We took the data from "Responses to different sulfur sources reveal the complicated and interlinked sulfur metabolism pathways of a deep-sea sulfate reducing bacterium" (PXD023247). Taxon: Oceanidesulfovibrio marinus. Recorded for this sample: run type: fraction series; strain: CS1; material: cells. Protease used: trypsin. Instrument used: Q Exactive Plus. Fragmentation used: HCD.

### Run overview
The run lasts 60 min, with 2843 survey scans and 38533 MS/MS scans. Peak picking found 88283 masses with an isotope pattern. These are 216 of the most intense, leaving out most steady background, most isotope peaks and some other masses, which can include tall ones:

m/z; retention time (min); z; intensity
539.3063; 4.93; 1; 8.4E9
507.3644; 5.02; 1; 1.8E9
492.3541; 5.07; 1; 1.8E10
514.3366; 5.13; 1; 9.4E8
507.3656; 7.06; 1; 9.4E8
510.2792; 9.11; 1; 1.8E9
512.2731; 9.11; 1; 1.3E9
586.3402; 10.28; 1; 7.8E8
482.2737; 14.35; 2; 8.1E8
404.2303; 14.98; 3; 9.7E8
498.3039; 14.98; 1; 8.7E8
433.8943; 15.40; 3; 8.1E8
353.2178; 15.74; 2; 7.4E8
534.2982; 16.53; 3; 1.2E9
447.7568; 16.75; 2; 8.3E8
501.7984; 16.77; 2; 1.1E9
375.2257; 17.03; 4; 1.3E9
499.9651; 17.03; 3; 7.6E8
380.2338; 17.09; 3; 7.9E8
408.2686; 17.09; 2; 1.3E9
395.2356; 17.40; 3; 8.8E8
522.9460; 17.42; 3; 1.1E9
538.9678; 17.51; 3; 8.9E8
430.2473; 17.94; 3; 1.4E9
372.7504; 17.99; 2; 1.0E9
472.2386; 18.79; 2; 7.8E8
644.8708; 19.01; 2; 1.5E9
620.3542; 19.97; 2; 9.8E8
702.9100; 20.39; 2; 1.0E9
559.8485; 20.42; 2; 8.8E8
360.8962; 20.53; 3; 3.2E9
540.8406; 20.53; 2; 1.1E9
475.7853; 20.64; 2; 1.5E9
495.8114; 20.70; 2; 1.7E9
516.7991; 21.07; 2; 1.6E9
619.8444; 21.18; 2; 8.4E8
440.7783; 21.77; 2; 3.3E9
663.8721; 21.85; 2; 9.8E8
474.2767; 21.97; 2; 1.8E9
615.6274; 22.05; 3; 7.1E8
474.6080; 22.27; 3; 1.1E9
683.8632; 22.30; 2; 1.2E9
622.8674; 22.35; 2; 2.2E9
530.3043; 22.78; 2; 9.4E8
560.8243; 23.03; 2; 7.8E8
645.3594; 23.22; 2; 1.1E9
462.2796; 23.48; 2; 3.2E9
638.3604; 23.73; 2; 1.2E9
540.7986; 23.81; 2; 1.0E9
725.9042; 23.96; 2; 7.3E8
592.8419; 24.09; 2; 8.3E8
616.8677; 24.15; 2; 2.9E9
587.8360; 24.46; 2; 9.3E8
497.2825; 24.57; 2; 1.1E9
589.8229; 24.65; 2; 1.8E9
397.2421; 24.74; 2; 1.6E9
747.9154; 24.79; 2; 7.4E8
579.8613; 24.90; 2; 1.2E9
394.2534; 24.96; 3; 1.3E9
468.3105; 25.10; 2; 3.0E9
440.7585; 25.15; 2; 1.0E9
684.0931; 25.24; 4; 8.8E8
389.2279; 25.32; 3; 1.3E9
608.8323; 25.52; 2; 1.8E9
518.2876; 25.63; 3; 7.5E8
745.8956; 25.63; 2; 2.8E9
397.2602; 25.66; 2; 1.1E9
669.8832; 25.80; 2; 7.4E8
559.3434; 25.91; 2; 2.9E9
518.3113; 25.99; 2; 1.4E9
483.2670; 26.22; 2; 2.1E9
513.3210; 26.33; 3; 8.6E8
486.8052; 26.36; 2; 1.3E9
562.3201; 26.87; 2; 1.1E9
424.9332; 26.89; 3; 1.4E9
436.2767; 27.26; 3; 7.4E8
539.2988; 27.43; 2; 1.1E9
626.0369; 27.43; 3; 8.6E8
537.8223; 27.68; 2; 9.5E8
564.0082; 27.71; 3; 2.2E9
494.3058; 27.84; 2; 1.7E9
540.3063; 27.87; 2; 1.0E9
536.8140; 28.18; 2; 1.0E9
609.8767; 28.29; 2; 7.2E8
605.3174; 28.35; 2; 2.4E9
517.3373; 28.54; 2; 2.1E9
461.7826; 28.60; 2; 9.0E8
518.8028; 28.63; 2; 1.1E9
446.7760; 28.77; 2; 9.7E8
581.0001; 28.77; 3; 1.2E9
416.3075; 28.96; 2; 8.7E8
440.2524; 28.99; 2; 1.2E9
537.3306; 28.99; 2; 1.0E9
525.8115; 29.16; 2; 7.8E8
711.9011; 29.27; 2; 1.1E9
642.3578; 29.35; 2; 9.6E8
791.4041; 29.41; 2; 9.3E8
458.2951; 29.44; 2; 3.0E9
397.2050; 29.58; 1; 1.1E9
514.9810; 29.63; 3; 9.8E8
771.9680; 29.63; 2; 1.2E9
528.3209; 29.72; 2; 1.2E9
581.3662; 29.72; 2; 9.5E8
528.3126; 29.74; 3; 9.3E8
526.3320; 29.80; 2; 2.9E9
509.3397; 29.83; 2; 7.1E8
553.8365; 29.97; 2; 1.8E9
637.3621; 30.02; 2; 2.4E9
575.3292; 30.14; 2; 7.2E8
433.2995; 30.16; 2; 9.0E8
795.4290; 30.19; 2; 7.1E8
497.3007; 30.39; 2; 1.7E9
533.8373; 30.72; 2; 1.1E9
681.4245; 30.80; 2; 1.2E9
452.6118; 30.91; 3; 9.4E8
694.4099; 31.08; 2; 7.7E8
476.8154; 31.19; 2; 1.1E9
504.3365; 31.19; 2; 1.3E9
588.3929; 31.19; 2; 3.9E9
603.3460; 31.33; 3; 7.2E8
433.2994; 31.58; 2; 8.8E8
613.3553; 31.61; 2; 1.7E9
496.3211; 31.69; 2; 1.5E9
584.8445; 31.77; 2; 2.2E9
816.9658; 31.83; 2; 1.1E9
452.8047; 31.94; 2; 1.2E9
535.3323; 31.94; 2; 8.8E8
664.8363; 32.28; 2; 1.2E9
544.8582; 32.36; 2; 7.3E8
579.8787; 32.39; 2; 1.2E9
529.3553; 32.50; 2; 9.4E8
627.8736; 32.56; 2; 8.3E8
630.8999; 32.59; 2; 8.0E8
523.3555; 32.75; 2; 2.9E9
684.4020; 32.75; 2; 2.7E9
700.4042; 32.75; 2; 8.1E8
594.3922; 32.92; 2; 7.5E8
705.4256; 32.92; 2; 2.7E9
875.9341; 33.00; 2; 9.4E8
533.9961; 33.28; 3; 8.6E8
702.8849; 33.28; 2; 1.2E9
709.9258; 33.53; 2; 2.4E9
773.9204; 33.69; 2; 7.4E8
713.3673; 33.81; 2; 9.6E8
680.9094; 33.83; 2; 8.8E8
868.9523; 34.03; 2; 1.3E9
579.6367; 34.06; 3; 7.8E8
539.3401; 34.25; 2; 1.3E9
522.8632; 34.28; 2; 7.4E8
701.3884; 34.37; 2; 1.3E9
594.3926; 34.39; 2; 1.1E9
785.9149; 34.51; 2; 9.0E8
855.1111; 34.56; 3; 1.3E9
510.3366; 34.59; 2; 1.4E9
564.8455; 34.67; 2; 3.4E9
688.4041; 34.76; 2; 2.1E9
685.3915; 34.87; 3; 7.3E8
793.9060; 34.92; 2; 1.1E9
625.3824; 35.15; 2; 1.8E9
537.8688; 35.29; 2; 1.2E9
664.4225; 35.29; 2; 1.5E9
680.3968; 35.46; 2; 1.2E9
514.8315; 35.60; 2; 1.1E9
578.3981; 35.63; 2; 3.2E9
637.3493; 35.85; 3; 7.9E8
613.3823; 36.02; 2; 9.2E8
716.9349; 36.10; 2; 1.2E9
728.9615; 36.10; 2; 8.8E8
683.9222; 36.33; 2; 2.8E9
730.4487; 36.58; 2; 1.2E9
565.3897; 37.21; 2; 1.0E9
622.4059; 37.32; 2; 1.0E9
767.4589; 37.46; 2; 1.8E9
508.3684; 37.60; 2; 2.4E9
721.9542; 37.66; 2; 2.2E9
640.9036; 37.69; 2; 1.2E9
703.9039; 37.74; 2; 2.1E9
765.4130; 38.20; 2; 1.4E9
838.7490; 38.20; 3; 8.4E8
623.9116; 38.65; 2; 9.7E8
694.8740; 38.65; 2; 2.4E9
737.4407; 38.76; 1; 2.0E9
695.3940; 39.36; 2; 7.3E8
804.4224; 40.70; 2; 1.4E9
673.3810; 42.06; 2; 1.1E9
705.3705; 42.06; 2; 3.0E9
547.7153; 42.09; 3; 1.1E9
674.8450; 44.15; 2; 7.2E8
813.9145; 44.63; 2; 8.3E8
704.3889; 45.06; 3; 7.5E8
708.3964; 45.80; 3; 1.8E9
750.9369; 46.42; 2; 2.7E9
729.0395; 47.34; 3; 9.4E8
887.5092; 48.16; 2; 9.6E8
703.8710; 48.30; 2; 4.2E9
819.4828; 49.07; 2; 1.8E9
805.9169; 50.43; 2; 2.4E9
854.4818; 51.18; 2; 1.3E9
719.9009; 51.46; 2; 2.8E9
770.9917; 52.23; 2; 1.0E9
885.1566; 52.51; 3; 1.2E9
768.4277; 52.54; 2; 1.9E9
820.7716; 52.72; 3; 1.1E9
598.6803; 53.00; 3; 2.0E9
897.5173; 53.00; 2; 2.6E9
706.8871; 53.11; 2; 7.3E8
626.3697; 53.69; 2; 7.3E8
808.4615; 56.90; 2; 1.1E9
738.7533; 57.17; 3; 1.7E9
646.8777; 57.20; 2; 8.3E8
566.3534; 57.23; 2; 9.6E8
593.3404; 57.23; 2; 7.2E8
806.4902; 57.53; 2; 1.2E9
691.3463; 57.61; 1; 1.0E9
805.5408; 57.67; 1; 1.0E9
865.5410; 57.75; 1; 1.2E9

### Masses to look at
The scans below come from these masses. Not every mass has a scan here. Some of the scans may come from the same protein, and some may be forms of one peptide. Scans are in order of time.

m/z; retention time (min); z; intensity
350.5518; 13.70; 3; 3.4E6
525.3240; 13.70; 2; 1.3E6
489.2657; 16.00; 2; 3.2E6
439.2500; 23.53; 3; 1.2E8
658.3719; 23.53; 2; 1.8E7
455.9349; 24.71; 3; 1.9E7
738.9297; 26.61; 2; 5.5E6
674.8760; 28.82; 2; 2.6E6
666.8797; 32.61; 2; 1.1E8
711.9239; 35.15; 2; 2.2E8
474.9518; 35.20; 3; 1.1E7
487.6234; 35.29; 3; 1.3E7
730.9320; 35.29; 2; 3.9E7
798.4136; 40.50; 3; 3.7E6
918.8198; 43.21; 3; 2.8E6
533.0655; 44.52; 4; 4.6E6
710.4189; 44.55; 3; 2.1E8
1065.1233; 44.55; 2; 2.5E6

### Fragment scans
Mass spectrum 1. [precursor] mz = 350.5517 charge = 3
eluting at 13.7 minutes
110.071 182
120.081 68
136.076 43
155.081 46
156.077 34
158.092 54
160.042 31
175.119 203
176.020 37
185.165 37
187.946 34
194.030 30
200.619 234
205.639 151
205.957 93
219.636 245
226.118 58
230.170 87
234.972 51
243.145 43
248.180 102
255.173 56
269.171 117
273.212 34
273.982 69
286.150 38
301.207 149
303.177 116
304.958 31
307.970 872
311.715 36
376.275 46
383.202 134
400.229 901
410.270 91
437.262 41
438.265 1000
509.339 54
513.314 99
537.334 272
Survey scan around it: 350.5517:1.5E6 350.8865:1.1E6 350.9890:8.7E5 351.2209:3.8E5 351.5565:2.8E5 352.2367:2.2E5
Peak annotations:
m/z 175.119: y1 +R
m/z 303.177: y3 +GA
m/z 400.229: y4 +P
m/z 200.619: y4^2
m/z 513.314: y5 +L
m/z 301.207: b1 +[TMT6plex]-A
m/z 438.265: b2 +H
m/z 219.636: b2^2
m/z 537.334: b3 +V
m/z 269.171: b3^2
m/z 158.092: y1-NH3
m/z 286.150: y3-NH3
m/z 383.202: y4-NH3
m/z 273.212: a1
m/z 410.270: a2
m/z 509.339: a3
m/z 155.081: PG internal
m/z 226.118: PGA internal
m/z 110.071: Imm-H
m/z 230.170: tag ion
Interpretation: [TMT6plex]-AHVLPGAR [very high]
Source protein: Isomerase (E8L03_14880, A0ABX6NIW5)

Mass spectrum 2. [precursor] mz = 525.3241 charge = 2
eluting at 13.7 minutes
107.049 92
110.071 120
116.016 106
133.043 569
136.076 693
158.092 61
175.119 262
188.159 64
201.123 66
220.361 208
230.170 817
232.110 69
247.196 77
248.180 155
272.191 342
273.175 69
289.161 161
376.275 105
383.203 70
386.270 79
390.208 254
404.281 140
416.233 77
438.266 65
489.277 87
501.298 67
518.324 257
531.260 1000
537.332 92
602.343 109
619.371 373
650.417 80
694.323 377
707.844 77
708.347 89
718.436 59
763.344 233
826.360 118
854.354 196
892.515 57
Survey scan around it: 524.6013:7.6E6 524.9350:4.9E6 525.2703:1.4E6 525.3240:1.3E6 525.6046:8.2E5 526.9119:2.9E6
The same neutral mass as scan 1, in a different charge state and at about the same time. Recurring here: scan 1's b2, b3 and y1.
Peak annotations:
m/z 175.119: y1 +R
m/z 438.266: b2 +[TMT6plex]-AH
m/z 537.332: b3 +V
m/z 650.417: b4 +L
m/z 158.092: y1-NH3
m/z 383.203: y4-NH3
m/z 110.071: Imm-H
m/z 230.170: tag ion
Interpretation: [TMT6plex]-AHVLPGAR [moderate]
Source protein: Isomerase (E8L03_14880, A0ABX6NIW5), if the peptide is right

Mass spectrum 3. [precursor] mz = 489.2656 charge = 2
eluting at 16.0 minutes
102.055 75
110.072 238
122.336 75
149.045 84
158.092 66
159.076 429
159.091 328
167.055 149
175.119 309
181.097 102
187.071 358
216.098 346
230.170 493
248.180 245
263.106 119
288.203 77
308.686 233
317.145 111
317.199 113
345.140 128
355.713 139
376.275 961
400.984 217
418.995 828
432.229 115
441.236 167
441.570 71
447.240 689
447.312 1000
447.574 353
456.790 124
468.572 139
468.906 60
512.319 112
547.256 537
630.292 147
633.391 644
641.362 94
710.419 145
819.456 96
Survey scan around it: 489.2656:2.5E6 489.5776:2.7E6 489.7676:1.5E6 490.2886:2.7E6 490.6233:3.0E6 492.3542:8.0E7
Peak annotations:
m/z 376.275: y1 +K[TMT6plex]
m/z 447.312: y2 +A
m/z 633.391: y3 +W
m/z 819.456: y5 +GE
m/z 159.076: b2 +SA
m/z 216.098: b3 +G
m/z 345.140: b4 +E
m/z 317.145: a4
m/z 102.055: Imm-E
m/z 159.091: Imm-W
m/z 230.170: tag ion
Interpretation: SAGEWAK[TMT6plex] [very high]
Source protein: Phosphoribosylformylglycinamidine synthase subunit PurL (purL, A0ABX6NF98)

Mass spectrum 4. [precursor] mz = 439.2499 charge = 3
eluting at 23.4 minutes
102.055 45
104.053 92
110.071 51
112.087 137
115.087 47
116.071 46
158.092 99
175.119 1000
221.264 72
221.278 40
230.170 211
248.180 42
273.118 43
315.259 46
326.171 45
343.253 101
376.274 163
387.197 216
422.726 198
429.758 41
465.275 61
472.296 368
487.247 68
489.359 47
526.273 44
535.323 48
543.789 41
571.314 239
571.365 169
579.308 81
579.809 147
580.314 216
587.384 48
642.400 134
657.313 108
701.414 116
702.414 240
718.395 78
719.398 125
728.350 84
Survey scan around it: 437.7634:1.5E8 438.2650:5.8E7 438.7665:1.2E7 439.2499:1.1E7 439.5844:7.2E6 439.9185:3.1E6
Peak annotations:
m/z 175.119: y1 +R
m/z 387.197: y3 +PD
m/z 422.726: y7^2
m/z 487.247: y8^2 +E
m/z 343.253: b1 +[TMT6plex]-I
m/z 472.296: b2 +E
m/z 571.365: b3 +V
m/z 642.400: b4 +A
m/z 465.275: b6^2 +MR
m/z 571.314: b8^2 +PD
m/z 158.092: y1-NH3
m/z 273.118: y2-NH3
m/z 526.273: y4-NH3
m/z 657.313: y5-NH3
m/z 728.350: y6-NH3
m/z 315.259: a1
m/z 102.055: Imm-E
m/z 104.053: Imm-M
m/z 112.087: Imm-R-NH3
m/z 230.170: tag ion
Interpretation: [TMT6plex]-IEVAMRPDR [very high]
Source protein: Phosphoribosylformylglycinamidine synthase subunit PurL (purL, A0ABX6NF98)

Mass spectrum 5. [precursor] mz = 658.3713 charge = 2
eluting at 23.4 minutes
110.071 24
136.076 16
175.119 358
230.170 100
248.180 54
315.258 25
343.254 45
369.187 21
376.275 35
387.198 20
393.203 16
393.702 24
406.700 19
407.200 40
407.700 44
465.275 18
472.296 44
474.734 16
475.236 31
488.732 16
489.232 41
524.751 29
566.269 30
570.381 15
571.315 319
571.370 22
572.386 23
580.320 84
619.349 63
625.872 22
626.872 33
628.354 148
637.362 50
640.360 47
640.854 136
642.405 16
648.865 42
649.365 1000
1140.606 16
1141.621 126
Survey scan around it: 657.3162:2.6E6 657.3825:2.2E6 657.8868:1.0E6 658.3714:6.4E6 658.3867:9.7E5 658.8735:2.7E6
Same neutral mass as scan 4, at another charge and at about the same time. The peaks in common include that scan's b1, b2, b3, b4, b6^2, b8^2, y1 and y3.
Peak annotations:
m/z 175.119: y1 +R
m/z 387.198: y3 +PD
m/z 343.254: b1 +[TMT6plex]-I
m/z 472.296: b2 +E
m/z 571.370: b3 +V
m/z 642.405: b4 +A
m/z 465.275: b6^2 +MR
m/z 1141.621: b8 +PD
m/z 571.315: b8^2
m/z 369.187: y3-H2O
m/z 315.258: a1
m/z 649.365: parent-H2O^2
m/z 230.170: tag ion
Interpretation: [TMT6plex]-IEVAMRPDR [high]
Source protein: Phosphoribosylformylglycinamidine synthase subunit PurL (purL, A0ABX6NF98)

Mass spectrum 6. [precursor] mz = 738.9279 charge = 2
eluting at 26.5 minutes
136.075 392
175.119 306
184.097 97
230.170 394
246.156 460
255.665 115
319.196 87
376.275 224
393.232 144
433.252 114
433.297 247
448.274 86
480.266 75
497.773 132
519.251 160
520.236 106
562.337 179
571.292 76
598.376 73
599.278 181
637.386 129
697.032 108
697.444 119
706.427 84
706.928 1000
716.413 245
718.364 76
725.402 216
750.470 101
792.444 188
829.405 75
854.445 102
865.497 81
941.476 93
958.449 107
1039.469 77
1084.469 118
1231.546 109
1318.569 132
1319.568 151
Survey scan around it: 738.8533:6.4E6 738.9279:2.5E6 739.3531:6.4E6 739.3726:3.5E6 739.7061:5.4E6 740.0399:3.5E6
Peak annotations:
m/z 376.275: y1 +K[TMT6plex]
m/z 716.413: y4 +PQD
m/z 598.376: b4-CH4SO
m/z 697.444: b5-CH4SO
m/z 706.928: parent-CH4SO^2
m/z 230.170: tag ion
Interpretation: [TMT6plex]-M[Oxidation]TLAVPQDK[TMT6plex] [low]; else [TMT6plex]-ELAFASVQRAR [very low]
Source protein: Phosphoribosylformylglycinamidine synthase subunit PurL (purL, A0ABX6NF98), if the peptide is right
Further peaks fit a co-eluting peptide: [TMT6plex]-YSWYEGSEAR, charge 2, m/z 738.85; its peaks: y1 175.119, y2 246.156, b2 480.266, y5 519.251, b4 829.405, b5 958.449, y9 1084.469, b8 1231.546

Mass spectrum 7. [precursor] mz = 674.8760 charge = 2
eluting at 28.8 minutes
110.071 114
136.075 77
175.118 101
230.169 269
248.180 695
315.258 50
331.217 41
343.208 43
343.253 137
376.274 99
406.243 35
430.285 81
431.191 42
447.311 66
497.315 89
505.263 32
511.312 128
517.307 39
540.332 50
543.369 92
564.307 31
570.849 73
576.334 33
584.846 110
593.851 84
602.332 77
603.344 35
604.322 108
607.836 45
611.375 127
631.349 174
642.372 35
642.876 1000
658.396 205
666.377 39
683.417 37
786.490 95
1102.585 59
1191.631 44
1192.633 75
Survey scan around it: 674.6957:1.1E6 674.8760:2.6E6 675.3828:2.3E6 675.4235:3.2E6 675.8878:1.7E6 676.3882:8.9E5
Peak annotations:
m/z 175.118: y1 +R
m/z 331.217: b1 +[TMT6plex]-T
m/z 430.285: b2 +V
m/z 602.332: b4 +GD
m/z 683.417: y6-CH4SO
m/z 642.876: parent-CH4SO^2
m/z 230.169: tag ion
Interpretation: [TMT6plex]-TVGDQALM[Oxidation]LR [high]
Source protein: Phosphoribosylformylglycinamidine synthase subunit PurL (purL, A0ABX6NF98)

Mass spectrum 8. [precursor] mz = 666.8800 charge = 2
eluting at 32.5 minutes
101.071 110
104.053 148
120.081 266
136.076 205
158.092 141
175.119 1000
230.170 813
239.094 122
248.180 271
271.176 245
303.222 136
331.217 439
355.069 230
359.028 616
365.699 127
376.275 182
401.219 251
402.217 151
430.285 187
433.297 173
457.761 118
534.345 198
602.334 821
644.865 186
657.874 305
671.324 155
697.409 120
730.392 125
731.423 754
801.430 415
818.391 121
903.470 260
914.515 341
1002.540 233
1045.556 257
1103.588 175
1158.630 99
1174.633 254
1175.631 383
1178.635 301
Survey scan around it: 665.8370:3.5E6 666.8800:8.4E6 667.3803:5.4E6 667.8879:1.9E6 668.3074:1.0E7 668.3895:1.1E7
Compared with scan 7, the neutral mass is about 15.99 Da lighter. The peaks in common include that scan's b1, b2, b4 and y1.
Peak annotations:
m/z 175.119: y1 +R
m/z 731.423: y6
m/z 903.470: y8 +GD
m/z 1002.540: y9 +V
m/z 331.217: b1 +[TMT6plex]-T
m/z 430.285: b2 +V
m/z 602.334: b4 +GD
m/z 730.392: b5 +Q
m/z 801.430: b6 +A
m/z 914.515: b7 +L
m/z 1045.556: b8 +M
m/z 1158.630: b9 +L
m/z 158.092: y1-NH3
m/z 271.176: y2-NH3
m/z 402.217: y3-NH3
m/z 303.222: a1
m/z 657.874: parent-H2O^2
m/z 101.071: Imm-Q
m/z 104.053: Imm-M
m/z 230.170: tag ion
Interpretation: [TMT6plex]-TVGDQALMLR [very high]
Source protein: Phosphoribosylformylglycinamidine synthase subunit PurL (purL, A0ABX6NF98)

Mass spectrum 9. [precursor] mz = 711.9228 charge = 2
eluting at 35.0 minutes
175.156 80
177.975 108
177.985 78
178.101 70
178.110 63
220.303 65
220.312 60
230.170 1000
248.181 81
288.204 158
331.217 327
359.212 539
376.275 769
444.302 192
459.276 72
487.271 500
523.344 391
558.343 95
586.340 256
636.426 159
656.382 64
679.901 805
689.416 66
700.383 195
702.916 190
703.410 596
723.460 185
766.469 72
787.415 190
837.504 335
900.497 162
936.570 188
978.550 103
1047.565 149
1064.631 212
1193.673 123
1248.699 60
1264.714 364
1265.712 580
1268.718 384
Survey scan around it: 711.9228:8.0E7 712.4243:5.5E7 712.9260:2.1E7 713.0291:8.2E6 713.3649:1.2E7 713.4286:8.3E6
Peak annotations:
m/z 376.275: y1 +K[TMT6plex]
m/z 523.344: y2 +F
m/z 636.426: y3 +L
m/z 723.460: y4 +S
m/z 837.504: y5 +N
m/z 936.570: y6 +V
m/z 1064.631: y7 +Q
m/z 359.212: b1 +[TMT6plex]-E
m/z 487.271: b2 +Q
m/z 586.340: b3 +V
m/z 700.383: b4 +N
m/z 787.415: b5 +S
m/z 900.497: b6 +L
m/z 1047.565: b7 +F
m/z 331.217: a1
m/z 459.276: a2
m/z 558.343: a3
m/z 702.916: parent-H2O^2
m/z 703.410: parent-NH3^2
m/z 230.170: tag ion
Interpretation: [TMT6plex]-EQVNSLFK[TMT6plex] [very high]
Source protein: Phosphoribosylformylglycinamidine synthase subunit PurL (purL, A0ABX6NF98)

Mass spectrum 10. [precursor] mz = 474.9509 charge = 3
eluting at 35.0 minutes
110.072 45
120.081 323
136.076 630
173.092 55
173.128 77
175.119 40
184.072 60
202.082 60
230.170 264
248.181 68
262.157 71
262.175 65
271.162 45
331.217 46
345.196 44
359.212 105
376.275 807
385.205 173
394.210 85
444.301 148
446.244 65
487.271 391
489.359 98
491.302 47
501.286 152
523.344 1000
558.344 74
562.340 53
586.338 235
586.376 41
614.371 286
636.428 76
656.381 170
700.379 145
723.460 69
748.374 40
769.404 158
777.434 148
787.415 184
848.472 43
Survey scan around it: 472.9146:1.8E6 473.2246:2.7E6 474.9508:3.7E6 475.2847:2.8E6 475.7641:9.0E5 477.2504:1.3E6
Same neutral mass as scan 9, at another charge and at about the same time. Recurring here: scan 9's b2, b3, b4, b5, y1, y2, y3 and y4.
Peak annotations:
m/z 376.275: y1 +K[TMT6plex]
m/z 523.344: y2 +F
m/z 262.175: y2^2
m/z 636.428: y3 +L
m/z 723.460: y4 +S
m/z 359.212: b1 +[TMT6plex]-E
m/z 487.271: b2 +Q
m/z 586.338: b3 +V
m/z 700.379: b4 +N
m/z 787.415: b5 +S
m/z 769.404: b5-H2O
m/z 331.217: a1
m/z 558.344: a3
m/z 184.072: NS-H2O internal
m/z 202.082: NS internal
m/z 120.081: Imm-F
m/z 230.170: tag ion
Interpretation: [TMT6plex]-EQVNSLFK[TMT6plex] [very high]
Source protein: Phosphoribosylformylglycinamidine synthase subunit PurL (purL, A0ABX6NF98)

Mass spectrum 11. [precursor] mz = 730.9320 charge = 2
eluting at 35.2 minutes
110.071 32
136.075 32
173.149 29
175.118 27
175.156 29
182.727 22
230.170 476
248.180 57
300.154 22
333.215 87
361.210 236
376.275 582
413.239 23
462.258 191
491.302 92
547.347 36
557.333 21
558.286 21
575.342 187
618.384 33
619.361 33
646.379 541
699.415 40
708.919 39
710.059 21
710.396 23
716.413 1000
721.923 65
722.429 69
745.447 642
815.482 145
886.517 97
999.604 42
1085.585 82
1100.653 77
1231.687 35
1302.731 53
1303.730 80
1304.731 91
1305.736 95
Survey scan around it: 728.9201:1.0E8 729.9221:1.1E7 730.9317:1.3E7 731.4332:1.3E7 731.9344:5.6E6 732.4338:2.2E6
Peak annotations:
m/z 376.275: y1 +K[TMT6plex]
m/z 491.302: y2 +D
m/z 619.361: y3 +Q
m/z 716.413: y4 +P
m/z 815.482: y5 +V
m/z 886.517: y6 +A
m/z 999.604: y7 +L
m/z 1100.653: y8 +T
m/z 361.210: b1 +[TMT6plex]-M
m/z 462.258: b2 +T
m/z 575.342: b3 +L
m/z 646.379: b4 +A
m/z 745.447: b5 +V
m/z 1085.585: b8 +PQD
m/z 557.333: b3-H2O
m/z 333.215: a1
m/z 547.347: a3
m/z 618.384: a4
m/z 721.923: parent-H2O^2
m/z 230.170: tag ion
m/z 722.429: parent-H2O^2 13C
Interpretation: [TMT6plex]-MTLAVPQDK[TMT6plex] [very high]
Source protein: Phosphoribosylformylglycinamidine synthase subunit PurL (purL, A0ABX6NF98)

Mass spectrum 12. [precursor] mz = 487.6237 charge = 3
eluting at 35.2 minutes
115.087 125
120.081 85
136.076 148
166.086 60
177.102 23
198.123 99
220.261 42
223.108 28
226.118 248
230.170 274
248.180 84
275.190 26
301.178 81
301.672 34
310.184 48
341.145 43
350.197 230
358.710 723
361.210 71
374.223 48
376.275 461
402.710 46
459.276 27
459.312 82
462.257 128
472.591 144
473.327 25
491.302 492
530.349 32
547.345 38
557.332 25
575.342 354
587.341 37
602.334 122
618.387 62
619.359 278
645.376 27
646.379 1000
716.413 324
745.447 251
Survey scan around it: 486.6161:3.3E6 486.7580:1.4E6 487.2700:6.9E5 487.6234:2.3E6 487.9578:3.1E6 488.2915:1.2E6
The same neutral mass as scan 11, in a different charge state and at about the same time. The peaks in common include scan 11's b2, b3, b4, b5, y1, y2, y3 and y4.
Peak annotations:
m/z 376.275: y1 +K[TMT6plex]
m/z 491.302: y2 +D
m/z 619.359: y3 +Q
m/z 310.184: y3^2
m/z 716.413: y4 +P
m/z 358.710: y4^2
m/z 361.210: b1 +[TMT6plex]-M
m/z 462.257: b2 +T
m/z 575.342: b3 +L
m/z 646.379: b4 +A
m/z 745.447: b5 +V
m/z 602.334: y3-NH3
m/z 301.178: y3-H2O^2
m/z 301.672: y3-NH3^2
m/z 350.197: y4-NH3^2
m/z 557.332: b3-H2O
m/z 547.345: a3
m/z 618.387: a4
m/z 198.123: PQ-CO internal
m/z 226.118: PQ internal
m/z 341.145: PQD internal
m/z 230.170: tag ion
Interpretation: [TMT6plex]-MTLAVPQDK[TMT6plex] [very high]
Source protein: Phosphoribosylformylglycinamidine synthase subunit PurL (purL, A0ABX6NF98)

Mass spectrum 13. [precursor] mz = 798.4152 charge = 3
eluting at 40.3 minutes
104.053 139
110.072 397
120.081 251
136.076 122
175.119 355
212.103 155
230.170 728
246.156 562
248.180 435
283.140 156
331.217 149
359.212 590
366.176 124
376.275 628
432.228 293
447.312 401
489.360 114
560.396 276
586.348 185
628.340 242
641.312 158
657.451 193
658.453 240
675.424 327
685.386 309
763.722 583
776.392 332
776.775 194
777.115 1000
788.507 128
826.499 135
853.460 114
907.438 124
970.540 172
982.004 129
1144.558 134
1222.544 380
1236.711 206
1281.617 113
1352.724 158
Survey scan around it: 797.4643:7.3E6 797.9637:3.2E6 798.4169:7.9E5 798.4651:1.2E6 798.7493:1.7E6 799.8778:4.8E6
Peak annotations:
m/z 376.275: y1 +K[TMT6plex]
m/z 447.312: y2 +A
m/z 560.396: y3 +L
m/z 675.424: y4 +D
m/z 788.507: y5 +L
m/z 586.348: y10^2
m/z 776.392: b6
m/z 907.438: b7 +M
m/z 1222.544: b10 +AED
m/z 212.103: PGG internal
m/z 283.140: PGGA internal
m/z 104.053: Imm-M
m/z 230.170: tag ion
Interpretation: [TMT6plex]-SSSVGEMAEDPGGATLDLAK[TMT6plex] [high]
Source protein: Phosphoribosylformylglycinamidine synthase subunit PurL (purL, A0ABX6NF98)

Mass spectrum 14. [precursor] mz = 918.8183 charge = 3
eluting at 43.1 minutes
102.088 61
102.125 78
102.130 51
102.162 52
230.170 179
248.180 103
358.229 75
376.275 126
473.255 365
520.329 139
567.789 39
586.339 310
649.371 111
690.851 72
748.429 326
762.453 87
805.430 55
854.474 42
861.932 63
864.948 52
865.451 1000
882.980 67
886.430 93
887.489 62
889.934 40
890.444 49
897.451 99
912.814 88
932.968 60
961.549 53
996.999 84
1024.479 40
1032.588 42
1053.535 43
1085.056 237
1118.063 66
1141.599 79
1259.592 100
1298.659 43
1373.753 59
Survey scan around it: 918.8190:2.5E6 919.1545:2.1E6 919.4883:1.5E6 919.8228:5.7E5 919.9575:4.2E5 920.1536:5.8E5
Peak annotations:
m/z 1373.753: y14
m/z 897.451: b6
m/z 690.851: b11^2
m/z 567.789: b9-H2O^2
m/z 912.814: parent-NH3^3
m/z 230.170: tag ion
Interpretation: [TMT6plex]-VETHNSPSALDPYGGALTGIVGVNR with an M+1 precursor [low]
Source protein: Phosphoribosylformylglycinamidine synthase subunit PurL (purL, A0ABX6NF98), if the peptide is right

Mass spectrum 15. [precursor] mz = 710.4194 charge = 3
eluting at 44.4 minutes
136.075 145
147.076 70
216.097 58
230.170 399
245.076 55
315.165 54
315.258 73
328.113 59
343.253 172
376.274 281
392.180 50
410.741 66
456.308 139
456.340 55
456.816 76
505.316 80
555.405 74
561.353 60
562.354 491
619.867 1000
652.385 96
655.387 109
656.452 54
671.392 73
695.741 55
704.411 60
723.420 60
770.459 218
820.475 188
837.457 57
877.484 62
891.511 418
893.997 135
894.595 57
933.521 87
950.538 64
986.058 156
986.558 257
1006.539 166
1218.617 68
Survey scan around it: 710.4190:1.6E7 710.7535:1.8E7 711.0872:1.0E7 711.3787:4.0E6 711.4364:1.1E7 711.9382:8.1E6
Peak annotations:
m/z 376.274: y1 +K[TMT6plex]
m/z 505.316: y2 +E
m/z 652.385: y3 +F
m/z 723.420: y4 +A
m/z 820.475: y5 +P
m/z 410.741: y5^2
m/z 891.511: y6 +A
m/z 1006.539: y7 +D
m/z 1218.617: y9 +PD
m/z 837.457: y13^2
m/z 893.997: y14^2 +L
m/z 343.253: b1 +[TMT6plex]-L
m/z 456.340: b2 +L
m/z 555.405: b3 +V
m/z 656.452: b4 +T
m/z 562.354: b8^2
m/z 619.867: b9^2 +D
m/z 655.387: b10^2 +A
m/z 877.484: b14^2
m/z 894.595: b6-NH3
m/z 315.258: a1
m/z 704.411: parent-H2O^3
m/z 328.113: PDD internal
m/z 230.170: tag ion
Interpretation: [TMT6plex]-LLVTVRPDDAPAFEK[TMT6plex] [very high]
Source protein: Phosphoribosylformylglycinamidine synthase subunit PurL (purL, A0ABX6NF98)

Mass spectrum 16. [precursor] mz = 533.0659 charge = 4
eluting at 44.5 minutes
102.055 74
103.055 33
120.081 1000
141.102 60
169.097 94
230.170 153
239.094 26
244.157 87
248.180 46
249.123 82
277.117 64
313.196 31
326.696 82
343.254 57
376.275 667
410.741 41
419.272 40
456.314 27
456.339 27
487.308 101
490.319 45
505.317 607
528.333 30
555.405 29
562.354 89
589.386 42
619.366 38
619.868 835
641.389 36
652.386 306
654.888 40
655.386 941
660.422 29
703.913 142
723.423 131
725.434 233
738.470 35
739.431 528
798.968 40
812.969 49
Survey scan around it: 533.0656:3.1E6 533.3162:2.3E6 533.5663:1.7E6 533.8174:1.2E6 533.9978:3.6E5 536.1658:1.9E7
The same neutral mass as scan 15, at another charge and at about the same time. Shared peaks include that scan's b8^2, b9^2, b10^2, y1, y2, y3, y4 and y5^2.
Peak annotations:
m/z 376.275: y1 +K[TMT6plex]
m/z 505.317: y2 +E
m/z 652.386: y3 +F
m/z 326.696: y3^2
m/z 723.423: y4 +A
m/z 410.741: y5^2 +P
m/z 343.254: b1 +[TMT6plex]-L
m/z 456.339: b2 +L
m/z 555.405: b3 +V
m/z 456.314: b6^2 +TVR
m/z 562.354: b8^2 +PD
m/z 619.868: b9^2 +D
m/z 655.386: b10^2 +A
m/z 703.913: b11^2 +P
m/z 739.431: b12^2 +A
m/z 812.969: b13^2 +F
m/z 487.308: y2-H2O
m/z 244.157: y2-H2O^2
m/z 141.102: AP-CO internal
m/z 169.097: AP internal
m/z 249.123: FE-CO internal
m/z 277.117: FE internal
m/z 102.055: Imm-E
m/z 120.081: Imm-F
m/z 230.170: tag ion
Interpretation: [TMT6plex]-LLVTVRPDDAPAFEK[TMT6plex] [very high]
Source protein: Phosphoribosylformylglycinamidine synthase subunit PurL (purL, A0ABX6NF98)

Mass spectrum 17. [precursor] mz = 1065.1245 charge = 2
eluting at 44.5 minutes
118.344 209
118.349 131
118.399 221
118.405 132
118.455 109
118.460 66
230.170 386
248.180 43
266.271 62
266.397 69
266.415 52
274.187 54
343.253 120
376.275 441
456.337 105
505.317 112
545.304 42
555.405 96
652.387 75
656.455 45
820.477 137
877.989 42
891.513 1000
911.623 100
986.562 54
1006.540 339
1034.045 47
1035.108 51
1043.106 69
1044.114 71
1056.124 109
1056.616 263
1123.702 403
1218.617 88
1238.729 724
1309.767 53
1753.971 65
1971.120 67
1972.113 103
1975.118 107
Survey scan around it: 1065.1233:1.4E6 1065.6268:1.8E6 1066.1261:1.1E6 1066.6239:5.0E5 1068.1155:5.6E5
The same neutral mass as scan 16, in a different charge state and at about the same time. Shared peaks include scan 16's b1, b2, b3, y1, y2 and y3.
Peak annotations:
m/z 376.275: y1 +K[TMT6plex]
m/z 505.317: y2 +E
m/z 652.387: y3 +F
m/z 820.477: y5 +PA
m/z 891.513: y6 +A
m/z 1006.540: y7 +D
m/z 1218.617: y9 +PD
m/z 343.253: b1 +[TMT6plex]-L
m/z 456.337: b2 +L
m/z 555.405: b3 +V
m/z 656.455: b4 +T
m/z 911.623: b6 +VR
m/z 1123.702: b8 +PD
m/z 1238.729: b9 +D
m/z 1309.767: b10 +A
m/z 1753.971: b14
m/z 1056.124: parent-H2O^2
m/z 1056.616: parent-NH3^2
m/z 230.170: tag ion
Interpretation: [TMT6plex]-LLVTVRPDDAPAFEK[TMT6plex] [very high]
Source protein: Phosphoribosylformylglycinamidine synthase subunit PurL (purL, A0ABX6NF98)

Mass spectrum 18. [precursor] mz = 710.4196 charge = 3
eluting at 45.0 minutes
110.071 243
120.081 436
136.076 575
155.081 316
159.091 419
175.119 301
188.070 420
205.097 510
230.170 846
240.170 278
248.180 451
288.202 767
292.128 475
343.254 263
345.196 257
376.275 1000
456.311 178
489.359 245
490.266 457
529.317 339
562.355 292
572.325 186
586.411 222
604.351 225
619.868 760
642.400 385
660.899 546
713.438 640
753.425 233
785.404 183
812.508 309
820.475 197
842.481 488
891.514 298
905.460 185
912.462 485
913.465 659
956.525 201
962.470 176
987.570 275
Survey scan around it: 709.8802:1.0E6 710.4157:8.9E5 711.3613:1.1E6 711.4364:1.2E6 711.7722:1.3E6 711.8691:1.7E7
The same precursor as scan 15. The peaks in common include scan 15's b1, b8^2, b9^2, y1, y5 and y6.
Peak annotations:
m/z 376.275: y1 +K[TMT6plex]
m/z 820.475: y5
m/z 891.514: y6 +A
m/z 343.254: b1 +[TMT6plex]-L
m/z 456.311: b6^2
m/z 562.355: b8^2 +PD
m/z 619.868: b9^2 +D
m/z 120.081: Imm-F
m/z 230.170: tag ion
Interpretation: [TMT6plex]-LLVTVRPDDAPAFEK[TMT6plex] [high]
Source protein: Phosphoribosylformylglycinamidine synthase subunit PurL (purL, A0ABX6NF98)

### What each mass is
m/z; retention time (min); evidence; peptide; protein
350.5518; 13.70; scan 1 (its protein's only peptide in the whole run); [TMT6plex]-AHVLPGAR; Isomerase (A0ABX6NIW5) (rests on one peptide)
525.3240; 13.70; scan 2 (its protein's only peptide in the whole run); [TMT6plex]-AHVLPGAR (uncertain); Isomerase (A0ABX6NIW5), if the peptide is right (rests on one peptide)
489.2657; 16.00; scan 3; SAGEWAK[TMT6plex]; purL
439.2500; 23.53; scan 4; [TMT6plex]-IEVAMRPDR; purL
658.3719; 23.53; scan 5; [TMT6plex]-IEVAMRPDR; purL
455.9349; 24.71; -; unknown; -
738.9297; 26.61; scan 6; [TMT6plex]-M[Oxidation]TLAVPQDK[TMT6plex] (uncertain); purL, if the peptide is right
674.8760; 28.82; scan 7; [TMT6plex]-TVGDQALM[Oxidation]LR; purL
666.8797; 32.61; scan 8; [TMT6plex]-TVGDQALMLR; purL
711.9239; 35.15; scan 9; [TMT6plex]-EQVNSLFK[TMT6plex]; purL
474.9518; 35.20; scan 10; [TMT6plex]-EQVNSLFK[TMT6plex]; purL
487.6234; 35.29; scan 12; [TMT6plex]-MTLAVPQDK[TMT6plex]; purL
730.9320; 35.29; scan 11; [TMT6plex]-MTLAVPQDK[TMT6plex]; purL
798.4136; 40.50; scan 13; [TMT6plex]-SSSVGEMAEDPGGATLDLAK[TMT6plex]; purL
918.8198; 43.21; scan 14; [TMT6plex]-VETHNSPSALDPYGGALTGIVGVNR with an M+1 precursor (uncertain); purL, if the peptide is right
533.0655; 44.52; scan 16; [TMT6plex]-LLVTVRPDDAPAFEK[TMT6plex]; purL
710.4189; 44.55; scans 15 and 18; [TMT6plex]-LLVTVRPDDAPAFEK[TMT6plex]; purL
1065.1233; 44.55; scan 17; [TMT6plex]-LLVTVRPDDAPAFEK[TMT6plex]; purL

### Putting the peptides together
- Scans 3, 4, 5, 7, 8, 9, 10, 11, 12, 13, 15, 16, 17 and 18: 7 peptides of Phosphoribosylformylglycinamidine synthase subunit PurL (purL, A0ABX6NF98). These scans cover residues 5-13, 155-161, 270-277, 514-533, 555-563, 635-644 and 940-954 of its 1000 residues. Scans 6 and 14 may belong here too.